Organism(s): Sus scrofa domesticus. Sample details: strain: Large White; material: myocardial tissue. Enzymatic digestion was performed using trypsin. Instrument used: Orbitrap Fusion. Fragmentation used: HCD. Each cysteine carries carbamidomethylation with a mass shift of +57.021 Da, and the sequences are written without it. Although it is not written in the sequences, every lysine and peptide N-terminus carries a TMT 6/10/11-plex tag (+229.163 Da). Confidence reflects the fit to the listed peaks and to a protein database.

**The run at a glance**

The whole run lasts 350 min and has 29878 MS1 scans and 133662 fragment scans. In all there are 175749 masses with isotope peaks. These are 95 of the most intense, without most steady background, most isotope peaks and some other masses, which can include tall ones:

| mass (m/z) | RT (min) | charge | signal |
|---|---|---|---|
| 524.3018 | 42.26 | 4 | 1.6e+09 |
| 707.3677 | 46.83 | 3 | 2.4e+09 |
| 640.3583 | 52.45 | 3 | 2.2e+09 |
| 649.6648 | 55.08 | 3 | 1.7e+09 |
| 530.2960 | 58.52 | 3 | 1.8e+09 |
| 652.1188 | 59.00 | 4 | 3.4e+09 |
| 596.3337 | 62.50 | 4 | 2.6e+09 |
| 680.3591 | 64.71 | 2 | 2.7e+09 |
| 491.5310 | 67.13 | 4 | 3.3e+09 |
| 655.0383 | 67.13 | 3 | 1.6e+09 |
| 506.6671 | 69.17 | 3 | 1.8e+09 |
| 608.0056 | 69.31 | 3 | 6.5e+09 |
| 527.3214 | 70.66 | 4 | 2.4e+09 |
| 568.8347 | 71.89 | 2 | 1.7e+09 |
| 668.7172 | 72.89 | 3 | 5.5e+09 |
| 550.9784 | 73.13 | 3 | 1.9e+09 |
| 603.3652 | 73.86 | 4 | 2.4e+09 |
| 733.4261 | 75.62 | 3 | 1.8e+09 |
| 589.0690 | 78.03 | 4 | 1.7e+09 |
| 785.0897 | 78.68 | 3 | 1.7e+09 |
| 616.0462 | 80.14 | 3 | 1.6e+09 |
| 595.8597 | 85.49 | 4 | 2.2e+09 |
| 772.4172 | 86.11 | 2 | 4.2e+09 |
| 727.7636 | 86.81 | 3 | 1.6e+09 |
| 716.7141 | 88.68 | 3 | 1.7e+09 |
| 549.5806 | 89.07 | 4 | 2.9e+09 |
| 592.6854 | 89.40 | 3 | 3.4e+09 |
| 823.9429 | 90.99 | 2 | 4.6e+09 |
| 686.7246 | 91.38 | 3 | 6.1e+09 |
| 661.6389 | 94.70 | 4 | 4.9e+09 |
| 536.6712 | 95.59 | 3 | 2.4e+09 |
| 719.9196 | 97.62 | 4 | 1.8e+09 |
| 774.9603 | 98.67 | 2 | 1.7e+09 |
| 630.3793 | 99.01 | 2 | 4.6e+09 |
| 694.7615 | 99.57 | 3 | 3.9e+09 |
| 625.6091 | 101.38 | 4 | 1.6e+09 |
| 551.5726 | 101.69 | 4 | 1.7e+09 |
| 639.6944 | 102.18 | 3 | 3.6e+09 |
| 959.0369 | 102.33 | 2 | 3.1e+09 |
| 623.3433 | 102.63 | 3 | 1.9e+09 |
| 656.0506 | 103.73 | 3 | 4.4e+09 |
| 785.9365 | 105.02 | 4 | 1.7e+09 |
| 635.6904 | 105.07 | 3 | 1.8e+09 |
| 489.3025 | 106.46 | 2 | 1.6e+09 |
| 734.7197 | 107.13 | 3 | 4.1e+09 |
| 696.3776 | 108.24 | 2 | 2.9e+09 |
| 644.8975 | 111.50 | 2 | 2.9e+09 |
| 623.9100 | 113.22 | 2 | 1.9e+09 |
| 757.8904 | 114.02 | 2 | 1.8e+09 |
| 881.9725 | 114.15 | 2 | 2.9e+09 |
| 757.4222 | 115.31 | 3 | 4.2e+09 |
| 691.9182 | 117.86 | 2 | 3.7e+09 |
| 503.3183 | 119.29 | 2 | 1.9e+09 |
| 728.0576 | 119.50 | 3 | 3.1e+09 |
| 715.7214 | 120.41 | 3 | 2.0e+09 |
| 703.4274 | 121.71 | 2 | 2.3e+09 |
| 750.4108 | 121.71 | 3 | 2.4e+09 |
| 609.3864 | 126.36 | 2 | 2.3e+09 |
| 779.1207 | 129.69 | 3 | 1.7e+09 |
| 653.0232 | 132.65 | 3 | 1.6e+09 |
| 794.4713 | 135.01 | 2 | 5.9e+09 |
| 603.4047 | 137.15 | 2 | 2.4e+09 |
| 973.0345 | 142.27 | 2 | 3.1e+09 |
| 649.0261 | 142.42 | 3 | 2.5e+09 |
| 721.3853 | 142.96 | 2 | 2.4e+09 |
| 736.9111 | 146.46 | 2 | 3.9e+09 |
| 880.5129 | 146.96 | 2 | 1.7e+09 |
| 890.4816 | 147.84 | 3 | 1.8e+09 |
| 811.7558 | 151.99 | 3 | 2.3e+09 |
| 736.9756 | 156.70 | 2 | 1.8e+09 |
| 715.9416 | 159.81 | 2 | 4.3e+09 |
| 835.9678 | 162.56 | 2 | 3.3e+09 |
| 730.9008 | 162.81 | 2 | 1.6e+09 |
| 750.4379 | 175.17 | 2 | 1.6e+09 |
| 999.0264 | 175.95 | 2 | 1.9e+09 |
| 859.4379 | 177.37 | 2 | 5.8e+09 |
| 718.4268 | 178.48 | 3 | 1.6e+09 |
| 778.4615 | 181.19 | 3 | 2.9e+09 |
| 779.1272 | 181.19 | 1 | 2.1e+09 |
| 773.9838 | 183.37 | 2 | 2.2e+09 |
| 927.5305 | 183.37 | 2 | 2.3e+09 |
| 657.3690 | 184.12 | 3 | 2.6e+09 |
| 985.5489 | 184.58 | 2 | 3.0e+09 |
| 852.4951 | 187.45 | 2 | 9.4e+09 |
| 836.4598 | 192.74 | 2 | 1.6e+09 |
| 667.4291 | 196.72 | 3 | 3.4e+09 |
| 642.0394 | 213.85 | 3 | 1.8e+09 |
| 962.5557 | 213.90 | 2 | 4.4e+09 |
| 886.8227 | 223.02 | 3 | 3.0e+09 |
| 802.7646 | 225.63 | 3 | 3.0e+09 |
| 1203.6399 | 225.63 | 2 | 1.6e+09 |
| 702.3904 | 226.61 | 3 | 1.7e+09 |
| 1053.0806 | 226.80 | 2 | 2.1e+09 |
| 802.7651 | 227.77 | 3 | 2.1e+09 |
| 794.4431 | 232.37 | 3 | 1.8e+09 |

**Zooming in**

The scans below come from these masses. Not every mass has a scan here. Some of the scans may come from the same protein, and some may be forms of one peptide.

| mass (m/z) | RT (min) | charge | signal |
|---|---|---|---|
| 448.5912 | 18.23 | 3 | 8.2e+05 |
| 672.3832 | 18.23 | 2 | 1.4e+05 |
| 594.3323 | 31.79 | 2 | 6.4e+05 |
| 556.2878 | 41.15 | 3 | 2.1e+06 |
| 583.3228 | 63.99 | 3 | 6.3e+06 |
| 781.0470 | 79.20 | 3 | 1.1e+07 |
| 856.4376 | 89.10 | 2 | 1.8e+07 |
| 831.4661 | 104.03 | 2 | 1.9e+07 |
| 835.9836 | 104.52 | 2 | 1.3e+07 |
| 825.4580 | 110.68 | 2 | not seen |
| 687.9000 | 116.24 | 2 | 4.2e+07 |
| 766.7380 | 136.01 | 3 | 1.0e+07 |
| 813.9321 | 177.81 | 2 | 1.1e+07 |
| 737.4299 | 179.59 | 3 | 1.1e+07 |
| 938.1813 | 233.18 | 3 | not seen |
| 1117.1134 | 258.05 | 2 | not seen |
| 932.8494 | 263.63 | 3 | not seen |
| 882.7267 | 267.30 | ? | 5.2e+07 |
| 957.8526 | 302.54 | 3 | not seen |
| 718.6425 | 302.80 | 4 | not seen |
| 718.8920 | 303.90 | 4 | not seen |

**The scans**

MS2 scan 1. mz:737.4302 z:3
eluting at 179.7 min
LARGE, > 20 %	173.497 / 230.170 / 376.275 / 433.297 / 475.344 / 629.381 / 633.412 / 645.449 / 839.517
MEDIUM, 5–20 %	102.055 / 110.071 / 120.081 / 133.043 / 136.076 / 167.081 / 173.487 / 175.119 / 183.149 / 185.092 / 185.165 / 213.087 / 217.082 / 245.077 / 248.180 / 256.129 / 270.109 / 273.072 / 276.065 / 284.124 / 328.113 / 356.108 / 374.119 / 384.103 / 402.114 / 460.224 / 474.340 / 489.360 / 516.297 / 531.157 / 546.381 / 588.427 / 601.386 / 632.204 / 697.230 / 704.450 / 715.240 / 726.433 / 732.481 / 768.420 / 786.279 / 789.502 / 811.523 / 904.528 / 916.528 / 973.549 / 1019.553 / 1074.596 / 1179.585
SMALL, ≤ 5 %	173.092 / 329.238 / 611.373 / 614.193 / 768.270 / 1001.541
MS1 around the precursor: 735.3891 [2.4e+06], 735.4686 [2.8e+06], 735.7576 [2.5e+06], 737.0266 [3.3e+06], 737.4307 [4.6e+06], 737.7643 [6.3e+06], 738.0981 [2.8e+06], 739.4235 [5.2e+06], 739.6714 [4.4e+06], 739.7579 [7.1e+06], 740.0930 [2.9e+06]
Suggested sequence: AQSLPLPSITGPDASLGK [99%]
Annotation:
mz,ion
376.275,y1+
230.170,cleaved tag
629.381,b4+
839.517,b6+
433.297,y2+
633.412,y4+
516.297,b3+
546.381,y3+
916.528,y7+
704.450,y5+
973.549,y8+
726.433,b5+
1074.596,y9+
256.129,internal TGP
601.386,a4+
811.523,a6+
270.109,internal GPD
284.124,internal PDA
611.373,b4-H2O+

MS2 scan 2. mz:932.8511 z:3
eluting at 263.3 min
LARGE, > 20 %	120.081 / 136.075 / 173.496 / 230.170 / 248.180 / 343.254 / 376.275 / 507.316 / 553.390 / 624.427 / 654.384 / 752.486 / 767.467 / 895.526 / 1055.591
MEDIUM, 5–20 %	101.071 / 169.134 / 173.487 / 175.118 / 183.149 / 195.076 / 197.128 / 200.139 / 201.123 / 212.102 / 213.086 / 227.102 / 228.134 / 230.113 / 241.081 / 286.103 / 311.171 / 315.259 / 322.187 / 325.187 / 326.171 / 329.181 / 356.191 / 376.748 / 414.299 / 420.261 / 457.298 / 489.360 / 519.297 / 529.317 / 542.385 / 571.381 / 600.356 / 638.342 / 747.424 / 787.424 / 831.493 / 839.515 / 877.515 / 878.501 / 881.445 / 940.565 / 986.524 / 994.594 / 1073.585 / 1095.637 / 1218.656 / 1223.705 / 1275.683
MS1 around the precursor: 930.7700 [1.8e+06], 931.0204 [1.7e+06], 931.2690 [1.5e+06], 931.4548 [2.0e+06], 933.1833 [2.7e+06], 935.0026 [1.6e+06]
Suggested sequence: LPLAQSTDYGANLQTVQLFMK [99%]
Annotation:
mz,ion
376.275,y1+
230.170,cleaved tag
654.384,y3+
507.316,y2+
343.254,b1+
1055.591,b8+
120.081,immonium F
895.526,y5+
136.075,immonium Y
553.390,b3+
752.486,b5+
767.467,y4+
624.427,b4+
1095.637,y7+
315.259,a1+
212.102,internal QT-H2O
839.515,b6+
228.134,internal NL
878.501,y5-NH3+
994.594,y6+
1218.656,b9+
101.071,immonium Q
200.139,internal NL-CO
940.565,b7+
230.113,internal QT
1275.683,b10+
356.191,internal NLQ
1223.705,y8+
311.171,internal QTV-H2O
329.181,internal QTV
201.123,internal TV

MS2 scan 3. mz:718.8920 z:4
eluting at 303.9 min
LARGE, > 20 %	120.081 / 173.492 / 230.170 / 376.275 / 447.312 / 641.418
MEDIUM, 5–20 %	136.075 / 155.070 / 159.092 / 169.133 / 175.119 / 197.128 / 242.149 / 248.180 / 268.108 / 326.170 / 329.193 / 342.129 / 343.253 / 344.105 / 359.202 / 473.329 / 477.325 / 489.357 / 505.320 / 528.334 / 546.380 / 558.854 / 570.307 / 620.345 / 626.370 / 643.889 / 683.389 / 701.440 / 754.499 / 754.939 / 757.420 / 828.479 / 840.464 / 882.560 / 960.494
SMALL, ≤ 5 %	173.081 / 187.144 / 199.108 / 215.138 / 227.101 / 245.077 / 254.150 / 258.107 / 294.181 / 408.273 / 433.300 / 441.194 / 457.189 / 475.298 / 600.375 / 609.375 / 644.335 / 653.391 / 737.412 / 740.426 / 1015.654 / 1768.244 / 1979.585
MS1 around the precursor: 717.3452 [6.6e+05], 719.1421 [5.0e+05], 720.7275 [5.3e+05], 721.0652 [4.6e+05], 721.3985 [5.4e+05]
Suggested sequence: QLGIIQLLDPEDVFTENPDEK via the M+1 peak [90%]
Annotation:
mz,ion
376.275,y1+
120.081,immonium F
230.170,cleaved tag
641.418,b4+
505.320,y2+
528.334,b3+
882.560,b6+
342.129,internal DPE
754.499,b5+
359.202,y4++
620.345,y3+
326.170,internal LDP
441.194,internal PEDV

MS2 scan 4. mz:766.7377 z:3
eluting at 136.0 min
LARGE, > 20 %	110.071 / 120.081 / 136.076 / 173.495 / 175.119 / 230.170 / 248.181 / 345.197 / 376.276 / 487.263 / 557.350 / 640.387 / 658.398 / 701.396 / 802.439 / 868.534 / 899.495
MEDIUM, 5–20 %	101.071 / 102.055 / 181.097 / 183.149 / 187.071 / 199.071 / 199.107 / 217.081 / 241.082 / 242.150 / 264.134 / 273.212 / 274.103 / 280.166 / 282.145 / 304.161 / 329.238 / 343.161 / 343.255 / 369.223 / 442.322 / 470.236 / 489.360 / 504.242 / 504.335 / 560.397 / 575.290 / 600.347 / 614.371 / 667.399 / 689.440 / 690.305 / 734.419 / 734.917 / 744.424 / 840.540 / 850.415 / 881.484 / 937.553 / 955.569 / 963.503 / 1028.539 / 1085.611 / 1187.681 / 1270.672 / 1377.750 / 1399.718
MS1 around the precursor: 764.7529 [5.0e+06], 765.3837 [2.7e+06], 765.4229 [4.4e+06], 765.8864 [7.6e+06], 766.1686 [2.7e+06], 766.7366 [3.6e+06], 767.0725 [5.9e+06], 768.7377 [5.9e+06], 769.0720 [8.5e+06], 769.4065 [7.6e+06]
Suggested sequence: VLDTPLSEGEEPTTLPSQR [99%]
Annotation:
mz,ion
899.495,y8+
230.170,cleaved tag
658.398,b4+
487.263,y4+
557.350,b3+
175.119,y1+
868.534,b6+
802.439,y7+
701.396,y6+
640.387,b4-H2O+
470.236,y4-NH3+
600.347,y5+
329.238,b1+
187.071,internal EG
1028.539,y9+
102.055,immonium E
955.569,b7+
101.071,immonium Q
937.553,b7-H2O+
442.322,b2+
181.097,internal TP-H2O
274.103,internal SEG
881.484,y8-H2O+
217.081,internal DT
840.540,a6+
1270.672,b10+
199.107,internal TP
199.071,internal DT-H2O
1399.718,b11+

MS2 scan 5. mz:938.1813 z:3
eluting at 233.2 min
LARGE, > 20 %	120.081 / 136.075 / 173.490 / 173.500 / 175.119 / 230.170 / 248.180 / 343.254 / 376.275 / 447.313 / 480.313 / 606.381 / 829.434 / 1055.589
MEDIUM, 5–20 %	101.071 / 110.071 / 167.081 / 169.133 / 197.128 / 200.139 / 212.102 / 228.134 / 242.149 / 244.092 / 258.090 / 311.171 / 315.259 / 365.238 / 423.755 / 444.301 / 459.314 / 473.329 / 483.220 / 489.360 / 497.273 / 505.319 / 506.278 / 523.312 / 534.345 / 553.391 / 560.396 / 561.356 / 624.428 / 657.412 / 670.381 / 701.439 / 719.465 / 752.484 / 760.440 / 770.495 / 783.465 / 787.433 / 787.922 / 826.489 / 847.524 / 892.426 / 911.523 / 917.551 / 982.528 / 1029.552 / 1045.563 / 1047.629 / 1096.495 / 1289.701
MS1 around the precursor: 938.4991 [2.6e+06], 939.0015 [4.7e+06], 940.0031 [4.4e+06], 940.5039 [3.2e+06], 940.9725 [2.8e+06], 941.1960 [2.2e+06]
Relative to scan 2, the neutral mass is about 15.99 Da heavier. Shared peaks include that scan's b1+, b3+, b4+, b5+, b8+ and y1+. Shifted by that mass: scan 2's y2+ to 523.312, y3+ to 670.381, y4+ to 783.465, y5+ to 911.523.
Suggested sequence: LPLAQSTDYGANLQTVQLFM[+15.9949]K [99%]
Annotation:
mz,ion
376.275,y1+
230.170,cleaved tag
343.254,b1+
120.081,immonium F
136.075,immonium Y
1055.589,b8+
606.381,y3-CH4SO+
752.484,b5+
670.381,y3+
459.314,y2-CH4SO+
553.391,b3+
315.259,a1+
847.524,y5-CH4SO+
719.465,y4-CH4SO+
624.428,b4+
497.273,internal PLAQS
783.465,y4+
101.071,immonium Q
911.523,y5+
523.312,y2+

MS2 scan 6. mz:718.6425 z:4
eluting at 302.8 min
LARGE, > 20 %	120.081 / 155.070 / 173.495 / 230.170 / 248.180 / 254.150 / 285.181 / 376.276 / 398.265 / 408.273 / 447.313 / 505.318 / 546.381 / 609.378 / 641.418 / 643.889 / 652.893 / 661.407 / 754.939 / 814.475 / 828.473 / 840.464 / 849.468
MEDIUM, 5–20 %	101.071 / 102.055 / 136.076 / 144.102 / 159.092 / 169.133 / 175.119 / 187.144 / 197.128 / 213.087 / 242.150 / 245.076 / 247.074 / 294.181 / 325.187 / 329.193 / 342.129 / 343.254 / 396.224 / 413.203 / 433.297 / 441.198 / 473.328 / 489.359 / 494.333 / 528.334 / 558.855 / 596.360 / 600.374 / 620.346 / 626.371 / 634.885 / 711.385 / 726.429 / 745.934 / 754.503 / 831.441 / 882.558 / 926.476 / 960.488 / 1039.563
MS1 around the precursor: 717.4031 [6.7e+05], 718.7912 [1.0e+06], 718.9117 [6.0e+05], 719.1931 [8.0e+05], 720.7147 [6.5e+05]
Suggested sequence: QLGIIQLLDPEDVFTENPDEK [90%]
Annotation:
mz,ion
376.276,y1+
120.081,immonium F
230.170,cleaved tag
641.418,b4+
505.318,y2+
882.558,b6+
342.129,internal DPE
528.334,b3+
754.503,b5+
620.346,y3+
441.198,internal PEDV
101.071,immonium Q
102.055,immonium E
960.488,y6+
831.441,y5+

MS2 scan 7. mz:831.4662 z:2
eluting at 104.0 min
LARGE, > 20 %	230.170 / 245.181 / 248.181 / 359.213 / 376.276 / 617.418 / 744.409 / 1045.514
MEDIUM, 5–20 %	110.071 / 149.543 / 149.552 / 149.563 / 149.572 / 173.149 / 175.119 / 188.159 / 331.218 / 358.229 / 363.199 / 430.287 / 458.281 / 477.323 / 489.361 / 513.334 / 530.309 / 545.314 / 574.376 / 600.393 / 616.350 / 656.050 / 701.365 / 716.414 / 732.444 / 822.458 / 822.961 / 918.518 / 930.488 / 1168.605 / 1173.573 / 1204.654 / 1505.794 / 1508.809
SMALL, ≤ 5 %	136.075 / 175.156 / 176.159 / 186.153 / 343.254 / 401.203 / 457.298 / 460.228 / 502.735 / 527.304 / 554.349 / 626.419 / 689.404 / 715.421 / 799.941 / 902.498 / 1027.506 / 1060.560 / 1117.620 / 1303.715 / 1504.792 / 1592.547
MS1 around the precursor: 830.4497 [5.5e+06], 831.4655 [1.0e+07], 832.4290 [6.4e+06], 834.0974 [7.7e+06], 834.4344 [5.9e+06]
Suggested sequence: EVSAQWDQLK [99%]
Annotation:
mz,ion
230.170,cleaved tag
376.276,y1+
359.213,b1+
617.418,y3+
744.409,b5+
1045.514,b7+
545.314,b3+
331.218,a1+
458.281,b2+
489.361,y2+
732.444,y4+
616.350,b4+
822.961,p-NH3++
430.287,a2+
918.518,y5+
1204.654,y8+
1173.573,b8+
600.393,y3-NH3+
716.414,a5+
822.458,p-H2O++
930.488,b6+
527.304,b3-H2O+
1117.620,y7+
902.498,a6+
715.421,y4-NH3+
1303.715,y9+
1027.506,b7-H2O+

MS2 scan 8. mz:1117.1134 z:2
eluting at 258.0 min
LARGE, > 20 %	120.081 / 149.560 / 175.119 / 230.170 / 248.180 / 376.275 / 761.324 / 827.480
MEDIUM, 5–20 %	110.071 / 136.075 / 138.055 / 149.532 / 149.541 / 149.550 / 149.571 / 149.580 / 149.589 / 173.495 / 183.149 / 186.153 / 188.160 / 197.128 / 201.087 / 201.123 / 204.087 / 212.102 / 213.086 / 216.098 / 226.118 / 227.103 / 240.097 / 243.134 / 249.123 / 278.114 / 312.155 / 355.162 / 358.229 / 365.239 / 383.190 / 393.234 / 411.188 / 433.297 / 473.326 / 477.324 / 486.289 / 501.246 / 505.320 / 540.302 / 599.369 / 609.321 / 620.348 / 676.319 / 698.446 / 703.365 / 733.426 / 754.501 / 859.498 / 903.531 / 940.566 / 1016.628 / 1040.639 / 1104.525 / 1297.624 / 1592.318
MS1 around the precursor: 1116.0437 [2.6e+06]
Suggested sequence: YFYTGNEILGLIDEK [99%]
Annotation:
mz,ion
230.170,cleaved tag
376.275,y1+
120.081,immonium F
505.320,y2+
540.302,b2+
393.234,b1+
620.348,y3+
903.531,y6+
365.239,a1+
703.365,b3+
136.075,immonium Y
1104.525,b7+
1016.628,y7+
733.426,y4+

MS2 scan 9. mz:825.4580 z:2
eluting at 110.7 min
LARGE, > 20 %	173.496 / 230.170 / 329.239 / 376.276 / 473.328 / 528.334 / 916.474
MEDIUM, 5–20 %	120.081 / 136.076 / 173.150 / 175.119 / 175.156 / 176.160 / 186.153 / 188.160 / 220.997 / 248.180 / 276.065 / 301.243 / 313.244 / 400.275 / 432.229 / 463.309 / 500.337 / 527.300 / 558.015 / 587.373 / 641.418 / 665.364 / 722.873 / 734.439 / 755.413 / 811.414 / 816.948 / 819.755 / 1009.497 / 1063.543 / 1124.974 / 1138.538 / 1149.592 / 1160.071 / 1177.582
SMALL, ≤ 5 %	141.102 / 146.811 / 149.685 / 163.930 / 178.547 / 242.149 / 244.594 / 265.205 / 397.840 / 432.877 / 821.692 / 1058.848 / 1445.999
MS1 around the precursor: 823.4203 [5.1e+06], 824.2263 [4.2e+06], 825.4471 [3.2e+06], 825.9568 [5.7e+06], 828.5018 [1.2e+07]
Suggested sequence: VAQLCDFNPK [99%]
Annotation:
mz,ion
230.170,cleaved tag
473.328,y2+
528.334,b3+
329.239,b1+
376.276,y1+
916.474,b6+
301.243,a1+
400.275,b2+
641.418,b4+
734.439,y4+
1009.497,y6+
1177.582,b8+
816.948,p-NH3++
1063.543,b7+
587.373,y3+
1149.592,a8+
500.337,a3+
120.081,immonium F
276.065,internal CD
242.149,internal QL

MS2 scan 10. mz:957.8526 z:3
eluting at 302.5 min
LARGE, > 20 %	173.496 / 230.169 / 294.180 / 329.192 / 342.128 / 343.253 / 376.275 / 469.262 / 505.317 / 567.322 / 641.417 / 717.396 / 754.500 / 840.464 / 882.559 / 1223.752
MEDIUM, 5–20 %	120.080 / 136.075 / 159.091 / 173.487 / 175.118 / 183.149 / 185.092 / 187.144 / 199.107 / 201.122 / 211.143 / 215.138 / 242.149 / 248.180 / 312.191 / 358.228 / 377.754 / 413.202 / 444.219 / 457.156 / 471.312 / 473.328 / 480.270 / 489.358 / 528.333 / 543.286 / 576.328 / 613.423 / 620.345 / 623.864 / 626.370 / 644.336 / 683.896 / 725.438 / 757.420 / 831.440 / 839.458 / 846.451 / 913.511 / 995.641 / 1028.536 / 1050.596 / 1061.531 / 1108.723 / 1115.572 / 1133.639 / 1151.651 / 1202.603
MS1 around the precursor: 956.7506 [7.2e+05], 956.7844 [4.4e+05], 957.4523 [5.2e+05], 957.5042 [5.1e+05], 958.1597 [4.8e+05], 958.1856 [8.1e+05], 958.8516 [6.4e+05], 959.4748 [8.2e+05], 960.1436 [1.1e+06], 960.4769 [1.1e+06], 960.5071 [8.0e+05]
The same neutral mass as scan 6, at another charge and at about the same time. The peaks in common include scan 6's b3+, b4+, b5+, b6+, y1+, y2+, y3+ and y5+.
Suggested sequence: QLGIIQLLDPEDVFTENPDEK [99%]
Annotation:
mz,ion
230.169,cleaved tag
641.417,b4+
376.275,y1+
717.396,y4+
342.128,internal DPE
882.559,b6+
505.317,y2+
754.500,b5+
1223.752,b9+
120.080,immonium F
995.641,b7+
528.333,b3+
831.440,y5+
457.156,internal DPED
1061.531,y7+
1108.723,b8+
471.312,b2+
358.228,b1+
620.345,y3+
613.423,a4+

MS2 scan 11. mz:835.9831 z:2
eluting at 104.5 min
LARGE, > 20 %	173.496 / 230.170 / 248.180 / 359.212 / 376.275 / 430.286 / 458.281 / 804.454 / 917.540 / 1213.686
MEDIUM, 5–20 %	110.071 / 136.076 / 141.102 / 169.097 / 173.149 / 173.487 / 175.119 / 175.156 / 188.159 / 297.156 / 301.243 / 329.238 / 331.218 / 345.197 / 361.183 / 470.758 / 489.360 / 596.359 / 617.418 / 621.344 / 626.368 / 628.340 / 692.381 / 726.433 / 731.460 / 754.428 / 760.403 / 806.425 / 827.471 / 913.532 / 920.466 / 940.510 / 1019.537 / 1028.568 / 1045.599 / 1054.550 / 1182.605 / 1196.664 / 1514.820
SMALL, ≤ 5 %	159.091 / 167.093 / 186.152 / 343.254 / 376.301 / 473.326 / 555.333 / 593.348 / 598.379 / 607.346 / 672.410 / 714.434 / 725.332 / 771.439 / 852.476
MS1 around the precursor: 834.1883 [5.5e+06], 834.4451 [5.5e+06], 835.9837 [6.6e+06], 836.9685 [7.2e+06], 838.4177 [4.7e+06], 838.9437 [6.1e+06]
Suggested sequence: EVPAQWNQLK [99%]
Annotation:
mz,ion
359.212,b1+
230.170,cleaved tag
458.281,b2+
376.275,y1+
1213.686,y8+
430.286,a2+
917.540,y5+
754.428,b5+
489.360,y2+
331.218,a1+
731.460,y4+
617.418,y3+
626.368,b4+
297.156,internal PAQ
1045.599,y6+
1182.605,b8+
1028.568,y6-NH3+
827.471,p-NH3++
141.102,internal PA-CO
726.433,a5+
1054.550,b7+
1196.664,y8-NH3+
169.097,internal PA
940.510,b6+
714.434,y4-NH3+
607.346,y8++
598.379,a4+
725.332,internal PAQWNQ
555.333,b3+
159.091,immonium W

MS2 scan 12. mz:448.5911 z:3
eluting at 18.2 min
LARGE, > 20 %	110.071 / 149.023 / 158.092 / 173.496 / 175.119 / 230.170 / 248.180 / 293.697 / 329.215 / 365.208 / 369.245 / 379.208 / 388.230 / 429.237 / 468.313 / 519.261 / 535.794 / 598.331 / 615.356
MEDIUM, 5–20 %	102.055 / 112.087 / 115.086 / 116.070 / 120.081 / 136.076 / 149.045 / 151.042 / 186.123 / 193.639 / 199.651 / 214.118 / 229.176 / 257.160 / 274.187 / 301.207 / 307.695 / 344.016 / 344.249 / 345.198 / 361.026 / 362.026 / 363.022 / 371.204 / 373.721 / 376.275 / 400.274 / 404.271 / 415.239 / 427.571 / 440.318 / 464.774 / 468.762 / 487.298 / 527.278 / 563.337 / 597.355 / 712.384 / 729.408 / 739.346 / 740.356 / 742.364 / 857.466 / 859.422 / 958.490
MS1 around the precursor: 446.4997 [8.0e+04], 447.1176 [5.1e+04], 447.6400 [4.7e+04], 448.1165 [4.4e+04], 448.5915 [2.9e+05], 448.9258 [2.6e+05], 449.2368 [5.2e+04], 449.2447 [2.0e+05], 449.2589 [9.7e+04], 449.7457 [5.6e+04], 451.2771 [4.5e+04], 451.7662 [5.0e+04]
Suggested sequence: RVEDQVNVR [99%]
Annotation:
mz,ion
365.208,b4++
175.119,y1+
230.170,cleaved tag
429.237,b5++
598.331,y5-NH3+
388.230,y3+
615.356,y5+
158.092,y1-NH3+
468.313,b2-NH3+
535.794,b7++
597.355,b3-NH3+
487.298,y4+
307.695,b3++
729.408,b4+
193.639,b1++
712.384,b4-NH3+
102.055,immonium E
112.087,immonium R-NH3
186.123,internal VN-CO
371.204,y3-NH3+
857.466,b5+
527.278,b7-NH3++
214.118,internal VN
274.187,y2+
257.160,y2-NH3+
958.490,y8+
859.422,y7+

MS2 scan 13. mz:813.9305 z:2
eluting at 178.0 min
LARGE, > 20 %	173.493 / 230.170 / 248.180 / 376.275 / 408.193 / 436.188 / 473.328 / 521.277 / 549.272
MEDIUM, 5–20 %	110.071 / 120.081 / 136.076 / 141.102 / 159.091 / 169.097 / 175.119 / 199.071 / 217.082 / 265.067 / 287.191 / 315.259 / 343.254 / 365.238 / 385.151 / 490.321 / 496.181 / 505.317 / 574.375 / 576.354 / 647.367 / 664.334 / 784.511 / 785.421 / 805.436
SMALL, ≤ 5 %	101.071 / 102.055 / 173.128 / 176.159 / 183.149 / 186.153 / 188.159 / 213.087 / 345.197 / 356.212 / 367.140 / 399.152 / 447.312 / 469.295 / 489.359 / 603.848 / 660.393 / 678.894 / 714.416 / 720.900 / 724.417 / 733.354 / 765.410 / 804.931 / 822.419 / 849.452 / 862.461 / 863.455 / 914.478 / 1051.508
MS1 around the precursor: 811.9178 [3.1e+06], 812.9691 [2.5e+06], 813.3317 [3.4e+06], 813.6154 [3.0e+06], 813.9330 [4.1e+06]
Suggested sequence: LFWEMDEAK [90%]
Annotation:
mz,ion
230.170,cleaved tag
376.275,y1+
343.254,b1+
120.081,immonium F
490.321,b2+
315.259,a1+
159.091,immonium W
805.436,b4+
576.354,y3+
1051.508,b6+
447.312,y2+
822.419,y5+
804.931,p-H2O++
102.055,immonium E

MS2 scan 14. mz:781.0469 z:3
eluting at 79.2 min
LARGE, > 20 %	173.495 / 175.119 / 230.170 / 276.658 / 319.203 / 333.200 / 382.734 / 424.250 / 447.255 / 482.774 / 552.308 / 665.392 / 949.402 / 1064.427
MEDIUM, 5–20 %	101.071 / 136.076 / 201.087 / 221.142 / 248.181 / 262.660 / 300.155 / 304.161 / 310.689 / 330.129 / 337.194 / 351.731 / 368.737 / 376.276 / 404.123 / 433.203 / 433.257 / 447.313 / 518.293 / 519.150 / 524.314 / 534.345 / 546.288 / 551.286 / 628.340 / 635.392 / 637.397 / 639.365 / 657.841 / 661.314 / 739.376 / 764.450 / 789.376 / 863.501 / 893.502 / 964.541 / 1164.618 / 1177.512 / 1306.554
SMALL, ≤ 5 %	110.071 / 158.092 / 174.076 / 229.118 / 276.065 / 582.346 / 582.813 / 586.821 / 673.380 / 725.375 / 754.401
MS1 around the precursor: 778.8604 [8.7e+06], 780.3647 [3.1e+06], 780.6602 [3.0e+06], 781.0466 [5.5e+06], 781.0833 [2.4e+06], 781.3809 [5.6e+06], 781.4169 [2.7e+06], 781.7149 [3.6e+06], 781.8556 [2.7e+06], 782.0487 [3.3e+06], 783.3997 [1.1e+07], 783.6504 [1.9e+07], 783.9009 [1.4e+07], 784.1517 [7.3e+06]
Suggested sequence: GHQLVEAAEIDCQDIEER [99%]
Annotation:
mz,ion
276.658,b3++
333.200,b4++
447.255,b6++
482.774,b7++
552.308,b3+
382.734,b5++
424.250,b2+
665.392,b4+
1064.427,y8+
949.402,y7+
230.170,cleaved tag
175.119,y1+
546.288,y4+
304.161,y2+
1177.512,y9+
661.314,y5+
893.502,b6+
1306.554,y10+
201.087,internal EA
300.155,internal VEA
637.397,a4+
524.314,a3+
433.203,y3+
519.150,internal DCQD
404.123,internal DCQ
1164.618,b9+
518.293,b8++
964.541,b7+
789.376,y6+
101.071,immonium Q
110.071,immonium H
229.118,internal VE
158.092,y1-NH3+
582.813,b9++
276.065,internal DC

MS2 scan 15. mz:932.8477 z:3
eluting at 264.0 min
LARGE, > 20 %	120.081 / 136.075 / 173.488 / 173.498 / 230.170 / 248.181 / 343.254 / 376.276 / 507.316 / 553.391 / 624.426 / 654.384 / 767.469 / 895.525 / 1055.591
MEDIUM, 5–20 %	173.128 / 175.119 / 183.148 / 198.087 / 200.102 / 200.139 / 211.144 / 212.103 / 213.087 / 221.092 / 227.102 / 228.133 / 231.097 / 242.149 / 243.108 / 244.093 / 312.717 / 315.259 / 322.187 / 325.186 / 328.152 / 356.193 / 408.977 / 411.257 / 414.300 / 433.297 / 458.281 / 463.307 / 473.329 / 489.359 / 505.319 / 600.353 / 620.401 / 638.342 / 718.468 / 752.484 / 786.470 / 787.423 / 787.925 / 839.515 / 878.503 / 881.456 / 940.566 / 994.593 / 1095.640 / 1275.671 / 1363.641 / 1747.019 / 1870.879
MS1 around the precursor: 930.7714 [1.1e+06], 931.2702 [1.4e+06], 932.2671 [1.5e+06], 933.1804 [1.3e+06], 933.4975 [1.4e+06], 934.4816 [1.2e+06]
The same precursor as scan 2. The peaks in common include scan 2's b10+, y1+, y2+, y3+, y4+, y5+, y6+ and y7+.
Suggested sequence: LPLAQSTDYGANLQTVQLFMK [99%]
Annotation:
mz,ion
376.276,y1+
230.170,cleaved tag
507.316,y2+
654.384,y3+
343.254,b1+
895.525,y5+
1055.591,b8+
136.075,immonium Y
624.426,b4+
120.081,immonium F
767.469,y4+
553.391,b3+
752.484,b5+
878.503,y5-NH3+
994.593,y6+
1095.640,y7+
315.259,a1+
940.566,b7+
1275.671,b10+
200.102,internal AQ
839.515,b6+
228.133,internal NL
200.139,internal NL-CO
242.149,internal LQ
243.108,internal GAN
356.193,internal NLQ
221.092,internal YG
211.144,internal PL
183.148,internal PL-CO

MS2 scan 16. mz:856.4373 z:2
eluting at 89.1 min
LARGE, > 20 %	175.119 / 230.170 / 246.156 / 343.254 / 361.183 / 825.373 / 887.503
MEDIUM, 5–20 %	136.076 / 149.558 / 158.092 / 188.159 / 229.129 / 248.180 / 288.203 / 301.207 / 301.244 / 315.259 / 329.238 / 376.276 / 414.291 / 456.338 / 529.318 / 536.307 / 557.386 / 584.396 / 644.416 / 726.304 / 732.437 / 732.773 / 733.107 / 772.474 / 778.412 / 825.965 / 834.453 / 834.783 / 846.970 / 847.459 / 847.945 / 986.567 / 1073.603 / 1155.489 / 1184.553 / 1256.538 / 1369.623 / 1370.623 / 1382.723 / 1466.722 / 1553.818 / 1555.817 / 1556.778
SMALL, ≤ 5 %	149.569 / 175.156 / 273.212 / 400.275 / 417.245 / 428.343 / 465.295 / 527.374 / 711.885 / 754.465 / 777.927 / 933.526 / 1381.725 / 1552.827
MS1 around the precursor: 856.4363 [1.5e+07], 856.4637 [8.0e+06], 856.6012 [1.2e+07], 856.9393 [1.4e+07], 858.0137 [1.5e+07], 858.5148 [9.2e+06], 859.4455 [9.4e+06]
Suggested sequence: LLTSQDVSYDDAR [99%]
Annotation:
mz,ion
230.170,cleaved tag
246.156,y2+
343.254,b1+
887.503,b6+
175.119,y1+
361.183,y3+
825.373,y7+
315.259,a1+
456.338,b2+
557.386,b3+
136.076,immonium Y
1256.538,y11+
986.567,b7+
1155.489,y10+
229.129,y2-NH3+
158.092,y1-NH3+
1370.623,y12+ isotope
1369.623,y12+
644.416,b4+
772.474,b5+
1073.603,b8+
1466.722,b11+
726.304,y6+
428.343,a2+
754.465,b5-H2O+

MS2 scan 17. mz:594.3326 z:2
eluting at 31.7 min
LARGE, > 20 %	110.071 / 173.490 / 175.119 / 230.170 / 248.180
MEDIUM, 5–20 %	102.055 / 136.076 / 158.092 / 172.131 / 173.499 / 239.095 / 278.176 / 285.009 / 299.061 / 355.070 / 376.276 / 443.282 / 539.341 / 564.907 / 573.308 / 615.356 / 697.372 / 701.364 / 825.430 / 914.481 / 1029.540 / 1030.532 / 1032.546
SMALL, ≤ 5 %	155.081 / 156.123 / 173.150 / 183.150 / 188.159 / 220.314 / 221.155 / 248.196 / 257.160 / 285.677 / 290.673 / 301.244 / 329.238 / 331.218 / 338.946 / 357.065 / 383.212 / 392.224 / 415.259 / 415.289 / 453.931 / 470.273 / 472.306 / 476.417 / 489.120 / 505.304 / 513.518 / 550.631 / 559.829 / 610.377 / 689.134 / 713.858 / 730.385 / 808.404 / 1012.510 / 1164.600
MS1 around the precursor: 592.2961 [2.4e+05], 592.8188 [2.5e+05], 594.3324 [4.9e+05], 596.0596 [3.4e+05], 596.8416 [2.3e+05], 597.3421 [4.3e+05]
Compared with scan 12, the neutral mass is about 156.10 Da lighter. The peaks in common include that scan's y1+ and y5+. Shifted by that mass: that scan's b4+ to 573.308 (b3+ here), b5+ to 701.364 (b4+ here).
Suggested sequence: VEDQVNVR [99%]
Annotation:
mz,ion
230.170,cleaved tag
175.119,y1+
573.308,b3+
615.356,y5+
701.364,b4+
158.092,y1-NH3+
914.481,b6+
102.055,immonium E
301.244,a1+
730.385,y6+
329.238,b1+
257.160,y2-NH3+
470.273,y4-NH3+

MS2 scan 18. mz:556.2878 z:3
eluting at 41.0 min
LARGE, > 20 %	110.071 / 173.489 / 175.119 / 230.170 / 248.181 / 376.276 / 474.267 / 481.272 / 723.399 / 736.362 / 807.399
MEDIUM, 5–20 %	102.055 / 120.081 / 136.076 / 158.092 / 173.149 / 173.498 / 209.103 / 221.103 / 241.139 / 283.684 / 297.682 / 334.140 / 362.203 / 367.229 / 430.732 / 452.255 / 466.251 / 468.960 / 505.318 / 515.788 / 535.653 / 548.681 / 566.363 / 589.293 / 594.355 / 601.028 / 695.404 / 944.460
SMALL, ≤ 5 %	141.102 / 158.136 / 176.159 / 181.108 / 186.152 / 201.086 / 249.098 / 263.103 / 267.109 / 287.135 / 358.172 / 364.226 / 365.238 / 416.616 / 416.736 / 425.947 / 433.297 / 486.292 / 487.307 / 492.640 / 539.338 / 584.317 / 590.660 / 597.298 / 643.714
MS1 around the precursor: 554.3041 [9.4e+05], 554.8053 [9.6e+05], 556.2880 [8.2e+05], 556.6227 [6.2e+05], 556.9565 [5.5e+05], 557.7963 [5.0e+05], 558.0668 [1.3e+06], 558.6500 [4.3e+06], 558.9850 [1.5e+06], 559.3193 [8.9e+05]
Suggested sequence: HNLEHAFDVAER [99%]
Annotation:
mz,ion
110.071,immonium H
230.170,cleaved tag
723.399,b4+
175.119,y1+
807.399,y7+
481.272,b2+
474.267,y4+
736.362,y6+
241.139,b2++
120.081,immonium F
430.732,b5++
367.229,b1+
594.355,b3+
466.251,b6++
589.293,y5+
695.404,a4+
102.055,immonium E
362.203,b4++
944.460,y8+
158.092,y1-NH3+
297.682,b3++
334.140,internal AFD
209.103,internal HA
566.363,a3+
263.103,internal FD
201.086,internal AE
181.108,internal HA-CO
358.172,y3-NH3+
267.109,internal EH
249.098,internal EH-H2O
597.298,b8++
287.135,y2-NH3+

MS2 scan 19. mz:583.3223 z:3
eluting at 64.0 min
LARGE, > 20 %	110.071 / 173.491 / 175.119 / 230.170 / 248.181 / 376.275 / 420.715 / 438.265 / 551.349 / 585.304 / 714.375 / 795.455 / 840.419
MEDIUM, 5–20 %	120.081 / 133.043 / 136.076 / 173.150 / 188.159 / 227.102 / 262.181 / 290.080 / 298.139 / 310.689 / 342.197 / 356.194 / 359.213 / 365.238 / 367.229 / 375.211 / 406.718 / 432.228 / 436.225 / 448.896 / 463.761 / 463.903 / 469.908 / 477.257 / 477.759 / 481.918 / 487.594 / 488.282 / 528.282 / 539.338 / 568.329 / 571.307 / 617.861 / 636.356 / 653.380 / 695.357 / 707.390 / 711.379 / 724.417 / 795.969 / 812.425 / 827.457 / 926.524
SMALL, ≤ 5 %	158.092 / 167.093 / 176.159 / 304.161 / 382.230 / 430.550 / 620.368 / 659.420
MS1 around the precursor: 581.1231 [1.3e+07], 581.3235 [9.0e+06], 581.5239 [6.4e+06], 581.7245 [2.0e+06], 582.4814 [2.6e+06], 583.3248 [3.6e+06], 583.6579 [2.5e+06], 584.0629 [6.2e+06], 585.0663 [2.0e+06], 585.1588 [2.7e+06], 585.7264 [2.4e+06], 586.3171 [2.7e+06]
Suggested sequence: HAICEIAANYK [99%]
Annotation:
mz,ion
230.170,cleaved tag
110.071,immonium H
376.275,y1+
840.419,b5+
420.715,b5++
551.349,b3+
438.265,b2+
795.455,y5+
653.380,y3+
356.194,b4++
539.338,y2+
724.417,y4+
136.076,immonium Y
367.229,b1+
812.425,a5+
711.379,b4+
133.043,immonium C(cam)
477.257,b6++
636.356,y3-NH3+
707.390,y4-NH3+

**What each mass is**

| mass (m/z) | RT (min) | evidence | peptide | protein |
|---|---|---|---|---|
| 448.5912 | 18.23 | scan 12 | RVEDQVNVR | SPTB |
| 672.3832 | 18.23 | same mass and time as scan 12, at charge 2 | RVEDQVNVR | SPTB |
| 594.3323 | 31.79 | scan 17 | VEDQVNVR | SPTB |
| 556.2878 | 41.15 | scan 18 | HNLEHAFDVAER | SPTB |
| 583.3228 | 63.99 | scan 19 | HAICEIAANYK | SPTB |
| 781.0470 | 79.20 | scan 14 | GHQLVEAAEIDCQDIEER | SPTB |
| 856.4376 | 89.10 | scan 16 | LLTSQDVSYDDAR | SPTB |
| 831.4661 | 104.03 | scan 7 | EVSAQWDQLK | SPTB |
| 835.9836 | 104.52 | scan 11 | EVPAQWNQLK | SPTB |
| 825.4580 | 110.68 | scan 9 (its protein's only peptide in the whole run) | VAQLCDFNPK | CLTB (rests on one peptide) |
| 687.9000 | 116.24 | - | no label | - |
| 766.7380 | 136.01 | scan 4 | VLDTPLSEGEEPTTLPSQR | SPTB |
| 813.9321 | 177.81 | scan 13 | LFWEMDEAK | SPTB |
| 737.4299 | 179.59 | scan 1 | AQSLPLPSITGPDASLGK | SPTB |
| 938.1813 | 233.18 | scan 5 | LPLAQSTDYGANLQTVQLFM[+15.9949]K | SPTB |
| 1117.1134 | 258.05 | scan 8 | YFYTGNEILGLIDEK | SPTB |
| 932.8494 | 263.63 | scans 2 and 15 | LPLAQSTDYGANLQTVQLFMK | SPTB |
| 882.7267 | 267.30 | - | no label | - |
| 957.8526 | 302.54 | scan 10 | QLGIIQLLDPEDVFTENPDEK | SPTB |
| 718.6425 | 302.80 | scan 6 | QLGIIQLLDPEDVFTENPDEK | SPTB |
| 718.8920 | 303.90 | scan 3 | QLGIIQLLDPEDVFTENPDEK via the M+1 peak | SPTB |

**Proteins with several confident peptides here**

- Scans 1, 2, 3, 4, 5, 6, 7, 8, 10, 11, 12, 13, 14, 15, 16, 17, 18 and 19: 14 peptides of Spectrin beta chain (SPTB, A0A4X1UEV8). These scans cover residues 326-358, 736-744, 814-833, 1398-1410, 1527-1535, 1602-1622, 1645-1662, 1906-1920, 2261-2279, 2346-2356 and 2403-2420 of its 2434 residues.